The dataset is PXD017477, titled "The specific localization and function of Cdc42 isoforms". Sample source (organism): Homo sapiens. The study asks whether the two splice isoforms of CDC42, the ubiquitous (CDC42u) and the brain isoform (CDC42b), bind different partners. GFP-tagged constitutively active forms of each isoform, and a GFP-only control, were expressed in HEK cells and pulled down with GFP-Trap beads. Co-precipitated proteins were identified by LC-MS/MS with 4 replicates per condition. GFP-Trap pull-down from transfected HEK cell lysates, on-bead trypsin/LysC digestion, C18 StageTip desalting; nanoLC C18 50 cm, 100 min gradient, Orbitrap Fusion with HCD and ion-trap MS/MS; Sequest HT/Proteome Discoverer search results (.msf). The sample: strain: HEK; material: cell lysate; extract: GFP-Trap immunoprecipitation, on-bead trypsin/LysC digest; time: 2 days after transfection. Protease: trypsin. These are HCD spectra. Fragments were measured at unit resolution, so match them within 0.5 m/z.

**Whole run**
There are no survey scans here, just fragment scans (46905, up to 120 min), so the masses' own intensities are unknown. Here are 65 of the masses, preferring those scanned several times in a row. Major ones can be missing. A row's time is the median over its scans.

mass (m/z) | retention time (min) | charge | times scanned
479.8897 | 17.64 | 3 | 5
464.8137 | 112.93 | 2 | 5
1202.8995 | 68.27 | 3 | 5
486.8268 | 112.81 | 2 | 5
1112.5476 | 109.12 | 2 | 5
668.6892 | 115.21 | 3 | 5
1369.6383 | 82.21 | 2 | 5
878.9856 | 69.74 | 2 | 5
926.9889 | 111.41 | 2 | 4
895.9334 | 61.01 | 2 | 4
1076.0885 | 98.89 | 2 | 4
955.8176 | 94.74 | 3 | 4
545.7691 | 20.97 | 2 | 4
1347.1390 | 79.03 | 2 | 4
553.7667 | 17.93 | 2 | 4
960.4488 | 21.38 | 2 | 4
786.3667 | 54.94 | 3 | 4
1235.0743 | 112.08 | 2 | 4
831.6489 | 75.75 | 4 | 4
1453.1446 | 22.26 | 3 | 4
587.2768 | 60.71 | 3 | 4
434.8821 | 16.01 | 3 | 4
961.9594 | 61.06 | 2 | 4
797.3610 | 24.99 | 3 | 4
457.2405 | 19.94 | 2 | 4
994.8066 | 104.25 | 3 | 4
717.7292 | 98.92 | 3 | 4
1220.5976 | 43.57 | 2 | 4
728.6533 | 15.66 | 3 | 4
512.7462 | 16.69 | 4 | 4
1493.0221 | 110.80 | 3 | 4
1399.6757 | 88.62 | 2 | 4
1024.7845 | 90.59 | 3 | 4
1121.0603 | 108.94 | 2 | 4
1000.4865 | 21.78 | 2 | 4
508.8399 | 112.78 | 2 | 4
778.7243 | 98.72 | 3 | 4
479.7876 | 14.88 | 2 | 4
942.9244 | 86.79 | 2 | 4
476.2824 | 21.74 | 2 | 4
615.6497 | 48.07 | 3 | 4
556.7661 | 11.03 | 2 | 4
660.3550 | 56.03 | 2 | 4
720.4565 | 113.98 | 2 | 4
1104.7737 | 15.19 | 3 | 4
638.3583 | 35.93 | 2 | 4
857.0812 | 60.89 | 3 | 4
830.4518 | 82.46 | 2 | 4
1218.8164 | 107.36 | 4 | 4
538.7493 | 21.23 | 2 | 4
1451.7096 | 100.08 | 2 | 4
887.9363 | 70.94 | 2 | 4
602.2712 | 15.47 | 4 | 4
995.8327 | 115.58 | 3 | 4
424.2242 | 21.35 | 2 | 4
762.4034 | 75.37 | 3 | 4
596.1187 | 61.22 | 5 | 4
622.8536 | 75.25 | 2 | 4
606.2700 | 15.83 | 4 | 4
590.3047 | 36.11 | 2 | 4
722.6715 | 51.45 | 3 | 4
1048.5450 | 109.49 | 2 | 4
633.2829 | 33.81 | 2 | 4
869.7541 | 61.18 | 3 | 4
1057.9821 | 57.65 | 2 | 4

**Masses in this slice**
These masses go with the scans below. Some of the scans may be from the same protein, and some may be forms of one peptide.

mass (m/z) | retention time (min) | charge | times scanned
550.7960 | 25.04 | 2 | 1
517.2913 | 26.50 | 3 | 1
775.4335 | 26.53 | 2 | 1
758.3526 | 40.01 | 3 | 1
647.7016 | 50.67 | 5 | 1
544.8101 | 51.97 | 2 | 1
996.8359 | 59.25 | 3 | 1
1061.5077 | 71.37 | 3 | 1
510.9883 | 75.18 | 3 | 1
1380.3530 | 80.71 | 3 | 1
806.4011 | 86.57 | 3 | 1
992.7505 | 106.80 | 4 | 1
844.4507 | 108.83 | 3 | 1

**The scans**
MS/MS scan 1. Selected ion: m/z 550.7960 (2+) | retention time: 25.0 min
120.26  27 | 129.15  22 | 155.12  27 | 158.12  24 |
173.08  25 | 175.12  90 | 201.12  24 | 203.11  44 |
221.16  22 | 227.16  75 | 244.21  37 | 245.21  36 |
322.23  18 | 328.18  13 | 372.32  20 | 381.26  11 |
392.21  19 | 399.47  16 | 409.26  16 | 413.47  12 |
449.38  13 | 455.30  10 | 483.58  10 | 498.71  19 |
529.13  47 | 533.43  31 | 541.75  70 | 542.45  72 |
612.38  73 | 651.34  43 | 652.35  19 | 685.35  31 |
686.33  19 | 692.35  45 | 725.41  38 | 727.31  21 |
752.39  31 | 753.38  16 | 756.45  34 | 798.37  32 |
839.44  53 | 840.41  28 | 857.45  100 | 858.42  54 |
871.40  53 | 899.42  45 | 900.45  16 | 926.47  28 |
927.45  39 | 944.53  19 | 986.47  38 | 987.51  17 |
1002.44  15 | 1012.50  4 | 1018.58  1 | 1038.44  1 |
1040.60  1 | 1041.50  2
Annotation: 175.12 [y1 +R], 409.26 [y3 +FS], 685.35 [y5 +YL], 756.45 [y6 +A], 857.45 [y7 +T], 244.21 [b2 +SR], 692.35 [b6], 839.44 [b7 +F], 926.47 [b8 +S], 158.12 [y1-NH3], 392.21 [y3-NH3], 227.16 [b2-NH3], 328.18 [b3-NH3], 541.75 [parent-H2O++], 858.42 [y7 13C]
Best hit: SRTAYLFSR, 0.99
From: Exportin-T (XPOT, O43592)

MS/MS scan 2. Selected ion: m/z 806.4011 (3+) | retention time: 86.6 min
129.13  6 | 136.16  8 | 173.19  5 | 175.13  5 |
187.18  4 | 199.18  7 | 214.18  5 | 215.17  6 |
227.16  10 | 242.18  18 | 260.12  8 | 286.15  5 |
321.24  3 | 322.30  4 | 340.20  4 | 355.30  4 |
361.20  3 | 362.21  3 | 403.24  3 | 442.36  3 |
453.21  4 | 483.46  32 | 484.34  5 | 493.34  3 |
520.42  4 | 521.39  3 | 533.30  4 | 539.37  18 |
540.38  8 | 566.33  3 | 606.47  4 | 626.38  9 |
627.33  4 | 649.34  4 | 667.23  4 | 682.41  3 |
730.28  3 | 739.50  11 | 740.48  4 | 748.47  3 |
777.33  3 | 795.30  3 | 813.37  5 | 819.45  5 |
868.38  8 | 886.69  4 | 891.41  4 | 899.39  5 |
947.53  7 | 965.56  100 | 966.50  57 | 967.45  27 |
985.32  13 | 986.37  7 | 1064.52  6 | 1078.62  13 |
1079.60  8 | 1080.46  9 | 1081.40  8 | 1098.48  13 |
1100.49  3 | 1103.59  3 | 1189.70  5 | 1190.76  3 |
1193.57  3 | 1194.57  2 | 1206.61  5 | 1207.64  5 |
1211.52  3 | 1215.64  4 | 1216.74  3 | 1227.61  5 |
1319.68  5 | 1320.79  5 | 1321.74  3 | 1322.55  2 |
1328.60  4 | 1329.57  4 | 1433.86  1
Annotation: 442.36 [y4], 539.37 [y5 +P], 626.38 [y6 +S], 739.50 [y7 +L], 965.56 [y9 +PE], 483.46 [y9++], 1078.62 [y10 +I], 1206.61 [y11 +Q], 1319.68 [y12 +L], 173.19 [b2 +AT], 533.30 [b5 +MQT], 985.32 [b9], 1098.48 [b10 +I], 1211.52 [b11 +L], 606.47 [b11++], 129.13 [y1-H2O], 947.53 [y9-H2O], 1189.70 [y11-NH3], 286.15 [b3-H2O], 1080.46 [b10-H2O], 1193.57 [b11-H2O], 136.16 [Imm-Y], 540.38 [y5 13C], 627.33 [y6 13C], 740.48 [y7 13C], 966.50 [y9 13C], 986.37 [b9 13C], 1079.60 [y10 13C], 1081.40 [b10-H2O 13C], 1190.76 [y11-NH3 13C], 1207.64 [y11 13C], 1320.79 [y12 13C]
Best hit: ATMQTYCDAILQIPELSPHSAK, 0.90
From: Conserved oligomeric Golgi complex subunit 7 (COG7, P83436)

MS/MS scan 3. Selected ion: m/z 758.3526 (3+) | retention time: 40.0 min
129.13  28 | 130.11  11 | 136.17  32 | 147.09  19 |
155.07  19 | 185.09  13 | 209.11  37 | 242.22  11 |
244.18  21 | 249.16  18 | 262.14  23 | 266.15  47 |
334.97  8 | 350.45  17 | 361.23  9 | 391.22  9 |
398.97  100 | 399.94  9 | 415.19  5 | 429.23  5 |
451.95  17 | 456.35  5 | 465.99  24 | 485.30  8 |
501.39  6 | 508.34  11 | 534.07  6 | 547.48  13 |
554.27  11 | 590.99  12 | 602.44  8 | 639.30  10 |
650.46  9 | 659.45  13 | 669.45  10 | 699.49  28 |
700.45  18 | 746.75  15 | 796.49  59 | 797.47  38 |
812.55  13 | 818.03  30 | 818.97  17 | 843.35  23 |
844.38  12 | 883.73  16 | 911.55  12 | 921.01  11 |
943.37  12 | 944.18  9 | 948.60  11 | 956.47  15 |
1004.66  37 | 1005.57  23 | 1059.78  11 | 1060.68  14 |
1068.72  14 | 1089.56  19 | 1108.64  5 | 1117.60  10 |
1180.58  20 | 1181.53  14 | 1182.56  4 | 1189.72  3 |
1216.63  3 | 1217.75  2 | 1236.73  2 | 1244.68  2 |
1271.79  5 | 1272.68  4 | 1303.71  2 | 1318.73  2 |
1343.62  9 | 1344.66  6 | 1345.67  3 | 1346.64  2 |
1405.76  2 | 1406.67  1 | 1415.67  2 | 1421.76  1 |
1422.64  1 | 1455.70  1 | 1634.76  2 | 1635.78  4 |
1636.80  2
Annotation: 147.09 [y1 +K], 262.14 [y2 +D], 391.22 [y3 +E], 554.27 [y4 +Y], 843.35 [y7 +AAF], 956.47 [y8 +L], 1343.62 [y11 +YSH], 1634.76 [y14 +PGH], 818.03 [y14++], 883.73 [y15++ +M], 1004.66 [y17++ +LE], 1068.72 [y18++ +Q], 266.15 [b2 +HQ], 508.34 [b4 +LE], 639.30 [b5 +M], 465.99 [b8++ +PGH], 659.45 [b11++ +YSH], 501.39 [b13+++ +LA], 129.13 [y1-H2O], 244.18 [y2-H2O], 249.16 [b2-NH3], 361.23 [b3-H2O], 650.46 [b11-H2O++], 547.48 [y9++ or b9++], 590.99 [y10++ or b10++], 1180.58 [y10 or b10], 136.17 [Imm-Y], 844.38 [y7 13C], 1344.66 [y11 13C]
Best hit: HQLEMPGHYSHLAAFYEDK, 0.99
From: DENN domain-containing protein 11 (DENND11, A4D1U4)

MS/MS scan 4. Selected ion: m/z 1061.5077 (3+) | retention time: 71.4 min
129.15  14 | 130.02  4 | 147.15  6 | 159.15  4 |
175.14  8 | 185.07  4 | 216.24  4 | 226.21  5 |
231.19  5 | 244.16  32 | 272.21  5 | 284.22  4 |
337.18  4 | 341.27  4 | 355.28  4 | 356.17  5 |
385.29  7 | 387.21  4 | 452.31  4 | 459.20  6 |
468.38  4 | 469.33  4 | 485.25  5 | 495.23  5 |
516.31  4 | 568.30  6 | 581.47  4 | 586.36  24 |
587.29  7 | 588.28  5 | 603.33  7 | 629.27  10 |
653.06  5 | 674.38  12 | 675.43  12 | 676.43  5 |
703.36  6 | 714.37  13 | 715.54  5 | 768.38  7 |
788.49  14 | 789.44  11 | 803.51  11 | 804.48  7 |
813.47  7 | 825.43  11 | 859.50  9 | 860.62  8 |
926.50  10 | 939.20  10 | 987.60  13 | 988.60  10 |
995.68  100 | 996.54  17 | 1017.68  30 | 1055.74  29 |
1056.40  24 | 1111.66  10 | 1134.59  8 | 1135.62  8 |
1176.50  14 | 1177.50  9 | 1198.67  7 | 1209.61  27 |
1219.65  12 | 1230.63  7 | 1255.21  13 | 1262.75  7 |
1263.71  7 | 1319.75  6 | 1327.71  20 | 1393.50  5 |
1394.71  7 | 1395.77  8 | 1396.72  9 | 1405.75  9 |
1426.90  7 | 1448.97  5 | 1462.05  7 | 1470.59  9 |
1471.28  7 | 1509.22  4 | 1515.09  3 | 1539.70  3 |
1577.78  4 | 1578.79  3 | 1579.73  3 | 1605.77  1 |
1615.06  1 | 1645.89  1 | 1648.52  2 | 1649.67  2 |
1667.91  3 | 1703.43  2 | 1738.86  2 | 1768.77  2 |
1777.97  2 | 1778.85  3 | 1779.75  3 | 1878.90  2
Annotation: 147.15 [y1 +K], 244.16 [y2 +P], 516.31 [y5 +GSQ], 603.33 [y6 +S], 674.38 [y7 +A], 1176.50 [y11], 1405.75 [y13 +TK], 703.36 [y13++], 1605.77 [y15 +AE], 803.51 [y15++], 675.43 [b5], 788.49 [b6 +L], 859.50 [b7 +A], 987.60 [b8 +Q], 1134.59 [b9 +F], 1262.75 [b10 +Q], 1577.78 [b13 +SLD], 1777.97 [b15 +AE], 1878.90 [b16 +T], 1470.59 [b26++], 226.21 [y2-H2O], 355.28 [y3-NH3], 586.36 [y6-NH3], 129.15 [a1 or y1-H2O], 1055.74 [parent-H2O+++], 587.29 [y6-NH3 13C], 676.43 [b5 13C], 988.60 [b8 13C], 1135.62 [b9 13C], 1177.50 [y11 13C], 1578.79 [b13 13C], 1778.85 [b15 13C]
Best hit: RIEEFLAQFQSLDAETKEEEDASGSQPK, 0.99
From: Isoform 2 of Origin recognition complex subunit 3 (ORC3, Q9UBD5-2)

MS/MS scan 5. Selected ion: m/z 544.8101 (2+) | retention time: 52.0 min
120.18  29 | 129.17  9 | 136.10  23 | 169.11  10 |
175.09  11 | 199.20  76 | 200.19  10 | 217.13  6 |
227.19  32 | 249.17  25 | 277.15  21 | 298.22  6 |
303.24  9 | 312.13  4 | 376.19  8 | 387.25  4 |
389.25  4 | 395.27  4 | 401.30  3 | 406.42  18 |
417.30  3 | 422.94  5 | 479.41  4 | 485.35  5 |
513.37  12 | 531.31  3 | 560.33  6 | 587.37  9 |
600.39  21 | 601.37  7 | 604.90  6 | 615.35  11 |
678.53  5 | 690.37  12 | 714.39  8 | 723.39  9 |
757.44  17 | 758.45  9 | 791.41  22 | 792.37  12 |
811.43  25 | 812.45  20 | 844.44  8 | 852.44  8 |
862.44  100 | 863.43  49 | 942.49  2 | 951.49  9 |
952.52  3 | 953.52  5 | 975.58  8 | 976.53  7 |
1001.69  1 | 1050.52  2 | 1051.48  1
Annotation: 175.09 [y1 +R], 401.30 [y3 +LL], 587.37 [y5 +GE], 690.37 [y6 +C], 791.41 [y7 +T], 862.44 [y8 +A], 975.58 [y9 +I], 227.19 [b2 +II], 298.22 [b3 +A], 513.37 [y4-NH3], 387.25 [y7-H2O++], 844.44 [y8-H2O], 479.41 [y9-H2O++], 199.20 [a2], 531.31 [a6], 792.37 [y7 13C], 863.43 [y8 13C]
Best hit: IIATCGELLR, 0.90
From: Conserved oligomeric Golgi complex subunit 7 (COG7, P83436)

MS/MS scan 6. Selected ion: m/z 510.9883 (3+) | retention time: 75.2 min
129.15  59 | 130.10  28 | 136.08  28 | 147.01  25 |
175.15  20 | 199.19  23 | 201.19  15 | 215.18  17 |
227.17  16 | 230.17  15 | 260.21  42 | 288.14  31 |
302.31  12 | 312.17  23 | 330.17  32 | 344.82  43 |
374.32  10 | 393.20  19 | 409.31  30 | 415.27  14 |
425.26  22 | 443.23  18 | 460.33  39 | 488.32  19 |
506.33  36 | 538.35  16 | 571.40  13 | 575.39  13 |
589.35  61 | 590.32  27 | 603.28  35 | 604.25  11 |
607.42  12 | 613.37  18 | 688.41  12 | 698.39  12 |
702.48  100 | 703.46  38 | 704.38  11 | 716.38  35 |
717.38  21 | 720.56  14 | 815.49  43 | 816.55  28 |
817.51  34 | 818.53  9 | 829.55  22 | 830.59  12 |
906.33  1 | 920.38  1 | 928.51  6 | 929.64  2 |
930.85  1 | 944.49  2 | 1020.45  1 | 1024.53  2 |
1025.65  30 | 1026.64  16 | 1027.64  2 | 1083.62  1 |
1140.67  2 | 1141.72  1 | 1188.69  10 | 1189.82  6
Annotation: 147.01 [y1 +K], 260.21 [y2 +I], 460.33 [y4 +SI], 589.35 [y5 +E], 702.48 [y6 +L], 815.49 [y7 +L], 928.51 [y8 +L], 1025.65 [y9 +P], 1188.69 [y10 +Y], 215.18 [b2 +LT], 506.33 [b4 +KY], 603.28 [b5 +P], 302.31 [b5++], 716.38 [b6 +L], 829.55 [b7 +L], 415.27 [b7++], 129.15 [y1-H2O], 443.23 [y4-NH3], 488.32 [b4-H2O], 698.39 [b6-H2O], 575.39 [a5], 136.08 [Imm-Y], 590.32 [y5 13C], 604.25 [b5 13C], 703.46 [y6 13C], 717.38 [b6 13C], 816.55 [y7 13C], 830.59 [b7 13C], 929.64 [y8 13C], 1026.64 [y9 13C], 1189.82 [y10 13C]
Best hit: LTKYPLLLESIIK, 0.99
From: Rho guanine nucleotide exchange factor 11 (ARHGEF11, O15085)

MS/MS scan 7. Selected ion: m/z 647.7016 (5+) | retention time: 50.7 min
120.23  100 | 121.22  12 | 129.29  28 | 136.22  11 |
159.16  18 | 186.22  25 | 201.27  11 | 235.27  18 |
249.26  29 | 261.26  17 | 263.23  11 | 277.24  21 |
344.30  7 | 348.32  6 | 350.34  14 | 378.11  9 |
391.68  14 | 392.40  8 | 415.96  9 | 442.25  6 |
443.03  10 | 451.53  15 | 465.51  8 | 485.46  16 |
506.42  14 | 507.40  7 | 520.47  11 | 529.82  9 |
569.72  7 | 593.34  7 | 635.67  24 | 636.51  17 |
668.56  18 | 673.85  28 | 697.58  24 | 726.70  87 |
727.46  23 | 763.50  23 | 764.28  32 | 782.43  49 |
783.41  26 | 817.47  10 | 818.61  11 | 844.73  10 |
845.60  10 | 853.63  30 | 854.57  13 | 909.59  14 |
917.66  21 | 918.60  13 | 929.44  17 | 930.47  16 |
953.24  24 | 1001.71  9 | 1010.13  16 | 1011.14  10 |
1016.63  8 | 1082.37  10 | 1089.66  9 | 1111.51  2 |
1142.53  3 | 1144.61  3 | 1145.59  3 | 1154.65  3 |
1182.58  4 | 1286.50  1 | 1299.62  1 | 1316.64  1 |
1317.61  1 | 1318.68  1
Annotation: 443.03 [y8++], 1317.61 [y11 +NYR], 853.63 [y23+++], 235.27 [b2 +SF], 1016.63 [b19++], 764.28 [y7-NH3], 120.23 [Imm-F], 136.22 [Imm-Y], 159.16 [Imm-W], 1318.68 [y11 13C]
Best hit: SFESPEEVVVVWDNGTAANYRCSGAYDLR, 0.90
From: E3 ubiquitin-protein ligase MIB1 (MIB1, Q86YT6)

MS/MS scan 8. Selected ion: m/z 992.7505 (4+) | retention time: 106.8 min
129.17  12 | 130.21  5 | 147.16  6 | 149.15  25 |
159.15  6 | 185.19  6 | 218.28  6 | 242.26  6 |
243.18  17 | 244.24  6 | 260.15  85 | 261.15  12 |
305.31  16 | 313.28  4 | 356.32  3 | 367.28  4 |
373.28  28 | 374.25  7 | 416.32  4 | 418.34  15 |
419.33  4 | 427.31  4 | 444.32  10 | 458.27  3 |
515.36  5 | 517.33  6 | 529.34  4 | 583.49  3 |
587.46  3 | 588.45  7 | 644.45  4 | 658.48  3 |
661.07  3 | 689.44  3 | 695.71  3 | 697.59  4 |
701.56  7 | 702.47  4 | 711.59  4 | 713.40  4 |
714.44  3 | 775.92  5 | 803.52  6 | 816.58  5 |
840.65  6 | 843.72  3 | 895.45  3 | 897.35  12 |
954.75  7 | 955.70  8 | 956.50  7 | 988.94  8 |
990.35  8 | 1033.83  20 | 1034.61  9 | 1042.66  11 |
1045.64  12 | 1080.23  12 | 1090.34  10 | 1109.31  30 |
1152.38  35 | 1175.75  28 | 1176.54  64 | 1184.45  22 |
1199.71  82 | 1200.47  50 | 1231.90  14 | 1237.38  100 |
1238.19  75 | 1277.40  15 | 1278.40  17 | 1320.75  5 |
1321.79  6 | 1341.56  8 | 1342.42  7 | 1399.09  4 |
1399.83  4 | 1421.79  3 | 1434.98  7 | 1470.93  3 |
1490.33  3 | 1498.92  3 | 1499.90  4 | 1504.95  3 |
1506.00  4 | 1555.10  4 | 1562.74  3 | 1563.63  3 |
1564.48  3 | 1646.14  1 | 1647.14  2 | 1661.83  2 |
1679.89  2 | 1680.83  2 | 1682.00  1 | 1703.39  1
Annotation: 147.16 [y1 +K], 218.28 [y2 +A], 305.31 [y3 +S], 418.34 [y4 +I], 517.33 [y5 +V], 588.45 [y6 +A], 701.56 [y7 +I], 816.58 [y8 +D], 1045.64 [y10 +TQ], 1320.75 [y12 +FK], 1421.79 [y13 +T], 711.59 [y13++], 1679.89 [y15 +EE], 840.65 [y15++], 897.35 [y16++ +I], 990.35 [y18++ +AD], 1033.83 [y19++ +S], 1090.34 [y20++ +L], 1277.40 [y23++ +WST], 1498.92 [y27++], 1042.66 [y28+++ +Q], 1109.31 [y30+++ +SL], 1152.38 [y31+++ +E], 1199.71 [y33+++ +AA], 1237.38 [y34+++ +L], 260.15 [b2 +MQ], 373.28 [b3 +L], 444.32 [b4 +A], 515.36 [b5 +A], 644.45 [b6 +E], 895.45 [b16++], 129.17 [y1-H2O], 243.18 [b2-NH3], 356.32 [b3-NH3], 427.31 [b4-NH3], 713.40 [b7-H2O], 416.32 [a4], 1080.23 [y29+++ or b20-NH3++], 1184.45 [y22++ or b32+++], 159.15 [Imm-W], 374.25 [b3 13C], 419.33 [y4 13C], 702.47 [y7 13C], 1680.83 [y15 13C]
Best hit: MQLAAESLQEADKWSTLSADIEETFKTQDIAVISAK, 0.99
From: Conserved oligomeric Golgi complex subunit 7 (COG7, P83436)

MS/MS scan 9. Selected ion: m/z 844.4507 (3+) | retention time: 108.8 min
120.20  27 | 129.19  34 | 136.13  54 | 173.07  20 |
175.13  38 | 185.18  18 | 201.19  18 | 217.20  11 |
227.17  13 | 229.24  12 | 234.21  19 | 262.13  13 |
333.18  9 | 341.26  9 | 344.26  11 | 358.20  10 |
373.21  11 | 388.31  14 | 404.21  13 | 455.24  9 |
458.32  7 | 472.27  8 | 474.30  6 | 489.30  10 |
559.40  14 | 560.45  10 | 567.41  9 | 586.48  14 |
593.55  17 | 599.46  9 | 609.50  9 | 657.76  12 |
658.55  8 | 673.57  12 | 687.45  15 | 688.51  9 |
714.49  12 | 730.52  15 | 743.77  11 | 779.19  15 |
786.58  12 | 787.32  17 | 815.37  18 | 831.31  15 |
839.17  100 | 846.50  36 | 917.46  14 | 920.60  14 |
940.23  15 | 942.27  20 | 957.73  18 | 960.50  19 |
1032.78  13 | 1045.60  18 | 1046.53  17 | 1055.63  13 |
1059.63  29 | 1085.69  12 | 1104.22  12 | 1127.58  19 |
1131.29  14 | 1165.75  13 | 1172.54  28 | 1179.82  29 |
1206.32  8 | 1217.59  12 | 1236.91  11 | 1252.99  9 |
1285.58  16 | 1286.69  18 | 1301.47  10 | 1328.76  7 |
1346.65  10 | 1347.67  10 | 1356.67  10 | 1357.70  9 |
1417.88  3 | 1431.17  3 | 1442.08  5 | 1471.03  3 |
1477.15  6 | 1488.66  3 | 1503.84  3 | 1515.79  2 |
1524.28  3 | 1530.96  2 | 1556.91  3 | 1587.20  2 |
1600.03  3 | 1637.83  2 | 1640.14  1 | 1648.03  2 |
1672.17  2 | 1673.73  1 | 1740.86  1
Annotation: 175.13 [y1 +R], 474.30 [y3 +IW], 593.55 [y9++], 657.76 [y10++ +E], 1556.91 [y12 +LE], 779.19 [y12++], 957.73 [y15++ +LDE], 262.13 [b2 +NF], 846.50 [b7], 1217.59 [b10 +ELE], 609.50 [b10++], 1346.65 [b11 +E], 730.52 [b12++ +L], 787.32 [b13++ +L], 1673.73 [b14 +T], 344.26 [y2-NH3], 1055.63 [y8-NH3], 714.49 [b6-NH3], 1328.76 [b11-H2O], 234.21 [a2], 120.20 [Imm-F], 1347.67 [b11 13C]
Best hit: NFSLRLDELEELLTNNRIWR, 0.99
From: NADH dehydrogenase [ubiquinone] iron-sulfur protein 2, mitochondrial (NDUFS2, O75306)

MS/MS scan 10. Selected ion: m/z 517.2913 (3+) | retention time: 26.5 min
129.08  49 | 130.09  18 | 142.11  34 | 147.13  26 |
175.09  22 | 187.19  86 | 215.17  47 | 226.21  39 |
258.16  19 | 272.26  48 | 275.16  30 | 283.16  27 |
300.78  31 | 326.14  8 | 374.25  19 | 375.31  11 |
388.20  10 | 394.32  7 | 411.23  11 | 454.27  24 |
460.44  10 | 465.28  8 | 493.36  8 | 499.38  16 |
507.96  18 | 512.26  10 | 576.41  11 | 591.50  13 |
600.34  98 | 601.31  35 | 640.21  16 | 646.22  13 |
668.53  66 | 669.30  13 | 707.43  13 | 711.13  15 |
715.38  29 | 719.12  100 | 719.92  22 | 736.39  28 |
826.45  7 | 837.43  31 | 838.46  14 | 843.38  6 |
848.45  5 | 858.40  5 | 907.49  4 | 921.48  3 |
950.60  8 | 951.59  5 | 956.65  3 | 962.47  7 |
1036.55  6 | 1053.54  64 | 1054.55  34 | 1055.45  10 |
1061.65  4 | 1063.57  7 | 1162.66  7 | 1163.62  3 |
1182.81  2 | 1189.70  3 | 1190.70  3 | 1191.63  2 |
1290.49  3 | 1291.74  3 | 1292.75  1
Annotation: 147.13 [y1 +K], 275.16 [y2 +Q], 374.25 [y3 +V], 600.34 [y5 +PE], 300.78 [y5++], 715.38 [y6 +D], 843.38 [y7 +Q], 956.65 [y8 +L], 1053.54 [y9 +P], 591.50 [y10++ +K], 640.21 [y11++ +P], 668.53 [y12++ +G], 719.12 [y13++ +T], 215.17 [b2 +IT], 272.26 [b3 +G], 707.43 [b7], 950.60 [b9 +QD], 129.08 [y1-H2O], 258.16 [y2-NH3], 826.45 [y7-NH3], 1036.55 [y9-NH3], 576.41 [b6-H2O], 187.19 [a2], 601.31 [y5 13C], 951.59 [b9 13C], 1054.55 [y9 13C]
Best hit: ITGPKPLQDPEVQK, 0.99
From: Rho guanine nucleotide exchange factor 11 (ARHGEF11, O15085)

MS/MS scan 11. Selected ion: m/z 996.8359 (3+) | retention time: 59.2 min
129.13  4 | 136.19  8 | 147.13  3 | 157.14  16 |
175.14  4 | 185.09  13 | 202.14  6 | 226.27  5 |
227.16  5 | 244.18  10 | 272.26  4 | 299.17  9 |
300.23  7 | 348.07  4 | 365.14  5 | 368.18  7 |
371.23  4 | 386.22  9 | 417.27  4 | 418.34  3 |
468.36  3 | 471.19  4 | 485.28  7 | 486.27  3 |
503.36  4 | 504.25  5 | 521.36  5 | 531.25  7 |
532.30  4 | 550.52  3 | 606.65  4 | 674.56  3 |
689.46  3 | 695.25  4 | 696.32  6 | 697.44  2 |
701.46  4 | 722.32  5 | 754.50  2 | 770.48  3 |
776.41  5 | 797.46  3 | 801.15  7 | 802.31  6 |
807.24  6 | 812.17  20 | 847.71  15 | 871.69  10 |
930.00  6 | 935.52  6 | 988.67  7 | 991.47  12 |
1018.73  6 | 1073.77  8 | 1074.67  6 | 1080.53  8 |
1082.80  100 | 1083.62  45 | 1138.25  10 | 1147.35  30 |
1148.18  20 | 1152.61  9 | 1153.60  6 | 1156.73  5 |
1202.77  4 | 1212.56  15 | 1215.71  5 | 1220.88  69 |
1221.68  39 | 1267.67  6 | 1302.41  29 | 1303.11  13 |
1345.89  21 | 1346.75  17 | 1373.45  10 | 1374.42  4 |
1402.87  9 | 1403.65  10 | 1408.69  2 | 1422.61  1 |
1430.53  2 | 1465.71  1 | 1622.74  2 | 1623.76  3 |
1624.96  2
Annotation: 147.13 [y1 +K], 244.18 [y2 +P], 1212.56 [y10], 871.69 [y15++], 1082.80 [y19++], 1147.35 [y20++ +E], 1220.88 [y21++ +F], 1302.41 [y22++ +Y], 1345.89 [y23++ +S], 1402.87 [y24++ +N], 185.09 [b2 +AL], 299.17 [b3 +N], 386.22 [b4 +S], 696.32 [b6 +YF], 1373.45 [b24++], 129.13 [y1-H2O], 754.50 [y13-H2O++], 1073.77 [y19-H2O++], 1138.25 [y20-H2O++], 368.18 [b4-H2O], 531.25 [b5-H2O], 157.14 [a2], 136.19 [Imm-Y], 697.44 [b6 13C]
Best hit: ALNSYFEPPVEESALERRPETISEPK, 0.99
From: Tyrosyl-DNA phosphodiesterase 2 (TDP2, O95551)

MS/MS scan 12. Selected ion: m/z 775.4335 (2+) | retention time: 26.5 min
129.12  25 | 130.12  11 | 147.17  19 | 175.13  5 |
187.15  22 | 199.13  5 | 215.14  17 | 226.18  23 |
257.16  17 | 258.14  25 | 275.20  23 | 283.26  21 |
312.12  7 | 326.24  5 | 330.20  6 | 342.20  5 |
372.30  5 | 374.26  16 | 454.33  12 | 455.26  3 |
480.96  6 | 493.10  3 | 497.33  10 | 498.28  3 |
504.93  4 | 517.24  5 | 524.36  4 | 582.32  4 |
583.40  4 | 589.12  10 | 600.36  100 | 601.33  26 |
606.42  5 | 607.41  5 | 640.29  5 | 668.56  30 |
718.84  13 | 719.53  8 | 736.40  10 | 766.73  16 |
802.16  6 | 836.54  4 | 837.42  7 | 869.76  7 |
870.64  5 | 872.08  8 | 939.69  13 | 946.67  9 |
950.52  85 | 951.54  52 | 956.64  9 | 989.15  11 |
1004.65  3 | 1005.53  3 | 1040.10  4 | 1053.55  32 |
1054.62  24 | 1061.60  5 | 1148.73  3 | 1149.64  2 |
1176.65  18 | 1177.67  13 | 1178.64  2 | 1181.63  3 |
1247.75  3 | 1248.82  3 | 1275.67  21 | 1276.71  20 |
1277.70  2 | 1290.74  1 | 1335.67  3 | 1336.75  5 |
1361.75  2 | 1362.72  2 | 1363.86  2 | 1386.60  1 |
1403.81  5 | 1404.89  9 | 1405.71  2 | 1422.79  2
Same neutral mass as scan 10, in a different charge state and at about the same time. Shared peaks include scan 10's y1, y2, y3, y5, y8, y9, y12++ and y13++.
Annotation: 147.17 [y1 +K], 275.20 [y2 +Q], 374.26 [y3 +V], 600.36 [y5 +PE], 956.64 [y8 +LQD], 1053.55 [y9 +P], 1181.63 [y10 +K], 1335.67 [y12 +GP], 668.56 [y12++], 718.84 [y13++ +T], 215.14 [b2 +IT], 497.33 [b5 +GPK], 950.52 [b9], 524.36 [b10++ +P], 1176.65 [b11 +E], 589.12 [b11++], 1275.67 [b12 +V], 1403.81 [b13 +Q], 129.12 [y1-H2O], 257.16 [y2-H2O], 258.14 [y2-NH3], 187.15 [a2], 1148.73 [a11], 1247.75 [a12], 766.73 [parent-H2O++], 498.28 [b5 13C], 601.33 [y5 13C], 951.54 [b9 13C], 1054.62 [y9 13C], 1177.67 [b11 13C], 1276.71 [b12 13C]
Best hit: ITGPKPLQDPEVQK, 0.99
From: Rho guanine nucleotide exchange factor 11 (ARHGEF11, O15085)

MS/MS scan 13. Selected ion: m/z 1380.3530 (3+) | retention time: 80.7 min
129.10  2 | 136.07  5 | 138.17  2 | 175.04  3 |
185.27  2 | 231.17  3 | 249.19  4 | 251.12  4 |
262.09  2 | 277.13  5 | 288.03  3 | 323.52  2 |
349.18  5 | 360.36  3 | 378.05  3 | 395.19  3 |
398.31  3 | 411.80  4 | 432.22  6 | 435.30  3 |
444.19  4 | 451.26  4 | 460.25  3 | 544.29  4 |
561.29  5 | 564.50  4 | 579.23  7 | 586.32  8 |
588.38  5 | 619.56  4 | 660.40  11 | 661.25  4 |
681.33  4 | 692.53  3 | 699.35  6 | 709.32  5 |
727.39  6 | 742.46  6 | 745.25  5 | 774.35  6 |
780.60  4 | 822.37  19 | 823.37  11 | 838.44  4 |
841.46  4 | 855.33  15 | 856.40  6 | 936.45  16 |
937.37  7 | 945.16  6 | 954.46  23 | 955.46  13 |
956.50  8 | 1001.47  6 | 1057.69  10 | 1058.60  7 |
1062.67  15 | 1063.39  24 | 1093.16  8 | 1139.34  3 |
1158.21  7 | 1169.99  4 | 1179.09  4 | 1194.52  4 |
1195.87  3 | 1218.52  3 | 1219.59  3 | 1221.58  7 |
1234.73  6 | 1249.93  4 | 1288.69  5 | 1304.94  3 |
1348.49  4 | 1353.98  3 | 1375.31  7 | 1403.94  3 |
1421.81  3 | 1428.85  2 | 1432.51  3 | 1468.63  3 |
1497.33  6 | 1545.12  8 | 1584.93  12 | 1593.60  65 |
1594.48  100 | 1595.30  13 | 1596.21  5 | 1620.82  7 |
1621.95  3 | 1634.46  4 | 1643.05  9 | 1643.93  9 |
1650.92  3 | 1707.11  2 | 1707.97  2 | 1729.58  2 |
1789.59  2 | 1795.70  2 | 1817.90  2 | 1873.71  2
Annotation: 175.04 [y1 +R], 435.30 [y3 +PY], 822.37 [y7], 1057.69 [y19++], 1093.16 [y20++ +A], 1593.60 [y30++], 1643.05 [y31++ +V], 277.13 [b2 +LY], 378.05 [b3 +T], 727.39 [b6 +EGY], 855.33 [b7 +Q], 954.46 [b8 +V], 660.40 [y5-H2O], 709.32 [b6-H2O], 936.45 [b8-H2O], 249.19 [a2], 136.07 [Imm-Y], 661.25 [y5-H2O 13C], 823.37 [y7 13C], 856.40 [b7 13C], 955.46 [b8 13C]
Best hit: LYTEGYQVPPGATYTAIEAPKGEFGVYLVSDGSSRPYR, 0.90
From: NADH dehydrogenase [ubiquinone] iron-sulfur protein 2, mitochondrial (NDUFS2, O75306)

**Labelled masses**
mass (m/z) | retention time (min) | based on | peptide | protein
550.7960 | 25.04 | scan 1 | SRTAYLFSR | XPOT
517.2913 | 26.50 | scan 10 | ITGPKPLQDPEVQK | ARHGEF11
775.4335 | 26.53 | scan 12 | ITGPKPLQDPEVQK | ARHGEF11
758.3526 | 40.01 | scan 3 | HQLEMPGHYSHLAAFYEDK | DENND11
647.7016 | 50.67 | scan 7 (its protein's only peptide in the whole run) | SFESPEEVVVVWDNGTAANYRCSGAYDLR | MIB1 (rests on one peptide)
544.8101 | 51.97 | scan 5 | IIATCGELLR | COG7
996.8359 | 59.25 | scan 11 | ALNSYFEPPVEESALERRPETISEPK | TDP2
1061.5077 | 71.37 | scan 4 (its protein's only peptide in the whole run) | RIEEFLAQFQSLDAETKEEEDASGSQPK | ORC3 (rests on one peptide)
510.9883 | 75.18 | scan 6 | LTKYPLLLESIIK | ARHGEF11
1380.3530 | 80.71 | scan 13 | LYTEGYQVPPGATYTAIEAPKGEFGVYLVSDGSSRPYR | NDUFS2
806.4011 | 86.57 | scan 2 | ATMQTYCDAILQIPELSPHSAK | COG7
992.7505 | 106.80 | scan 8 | MQLAAESLQEADKWSTLSADIEETFKTQDIAVISAK | COG7
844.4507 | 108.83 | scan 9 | NFSLRLDELEELLTNNRIWR | NDUFS2

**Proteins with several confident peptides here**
- Scans 2, 5 and 8: 3 peptides of Conserved oligomeric Golgi complex subunit 7 (COG7, P83436). These scans cover residues 118-153, 471-480 and 688-709 of its 770 residues.
- Scans 6, 10 and 12: 2 peptides of Rho guanine nucleotide exchange factor 11 (ARHGEF11, O15085). These scans cover residues 163-176 and 882-894 of its 1522 residues.
- Scans 9 and 13: 2 peptides of NADH dehydrogenase [ubiquinone] iron-sulfur protein 2, mitochondrial (NDUFS2, O75306). These scans cover residues 250-269 and 384-421 of its 463 residues.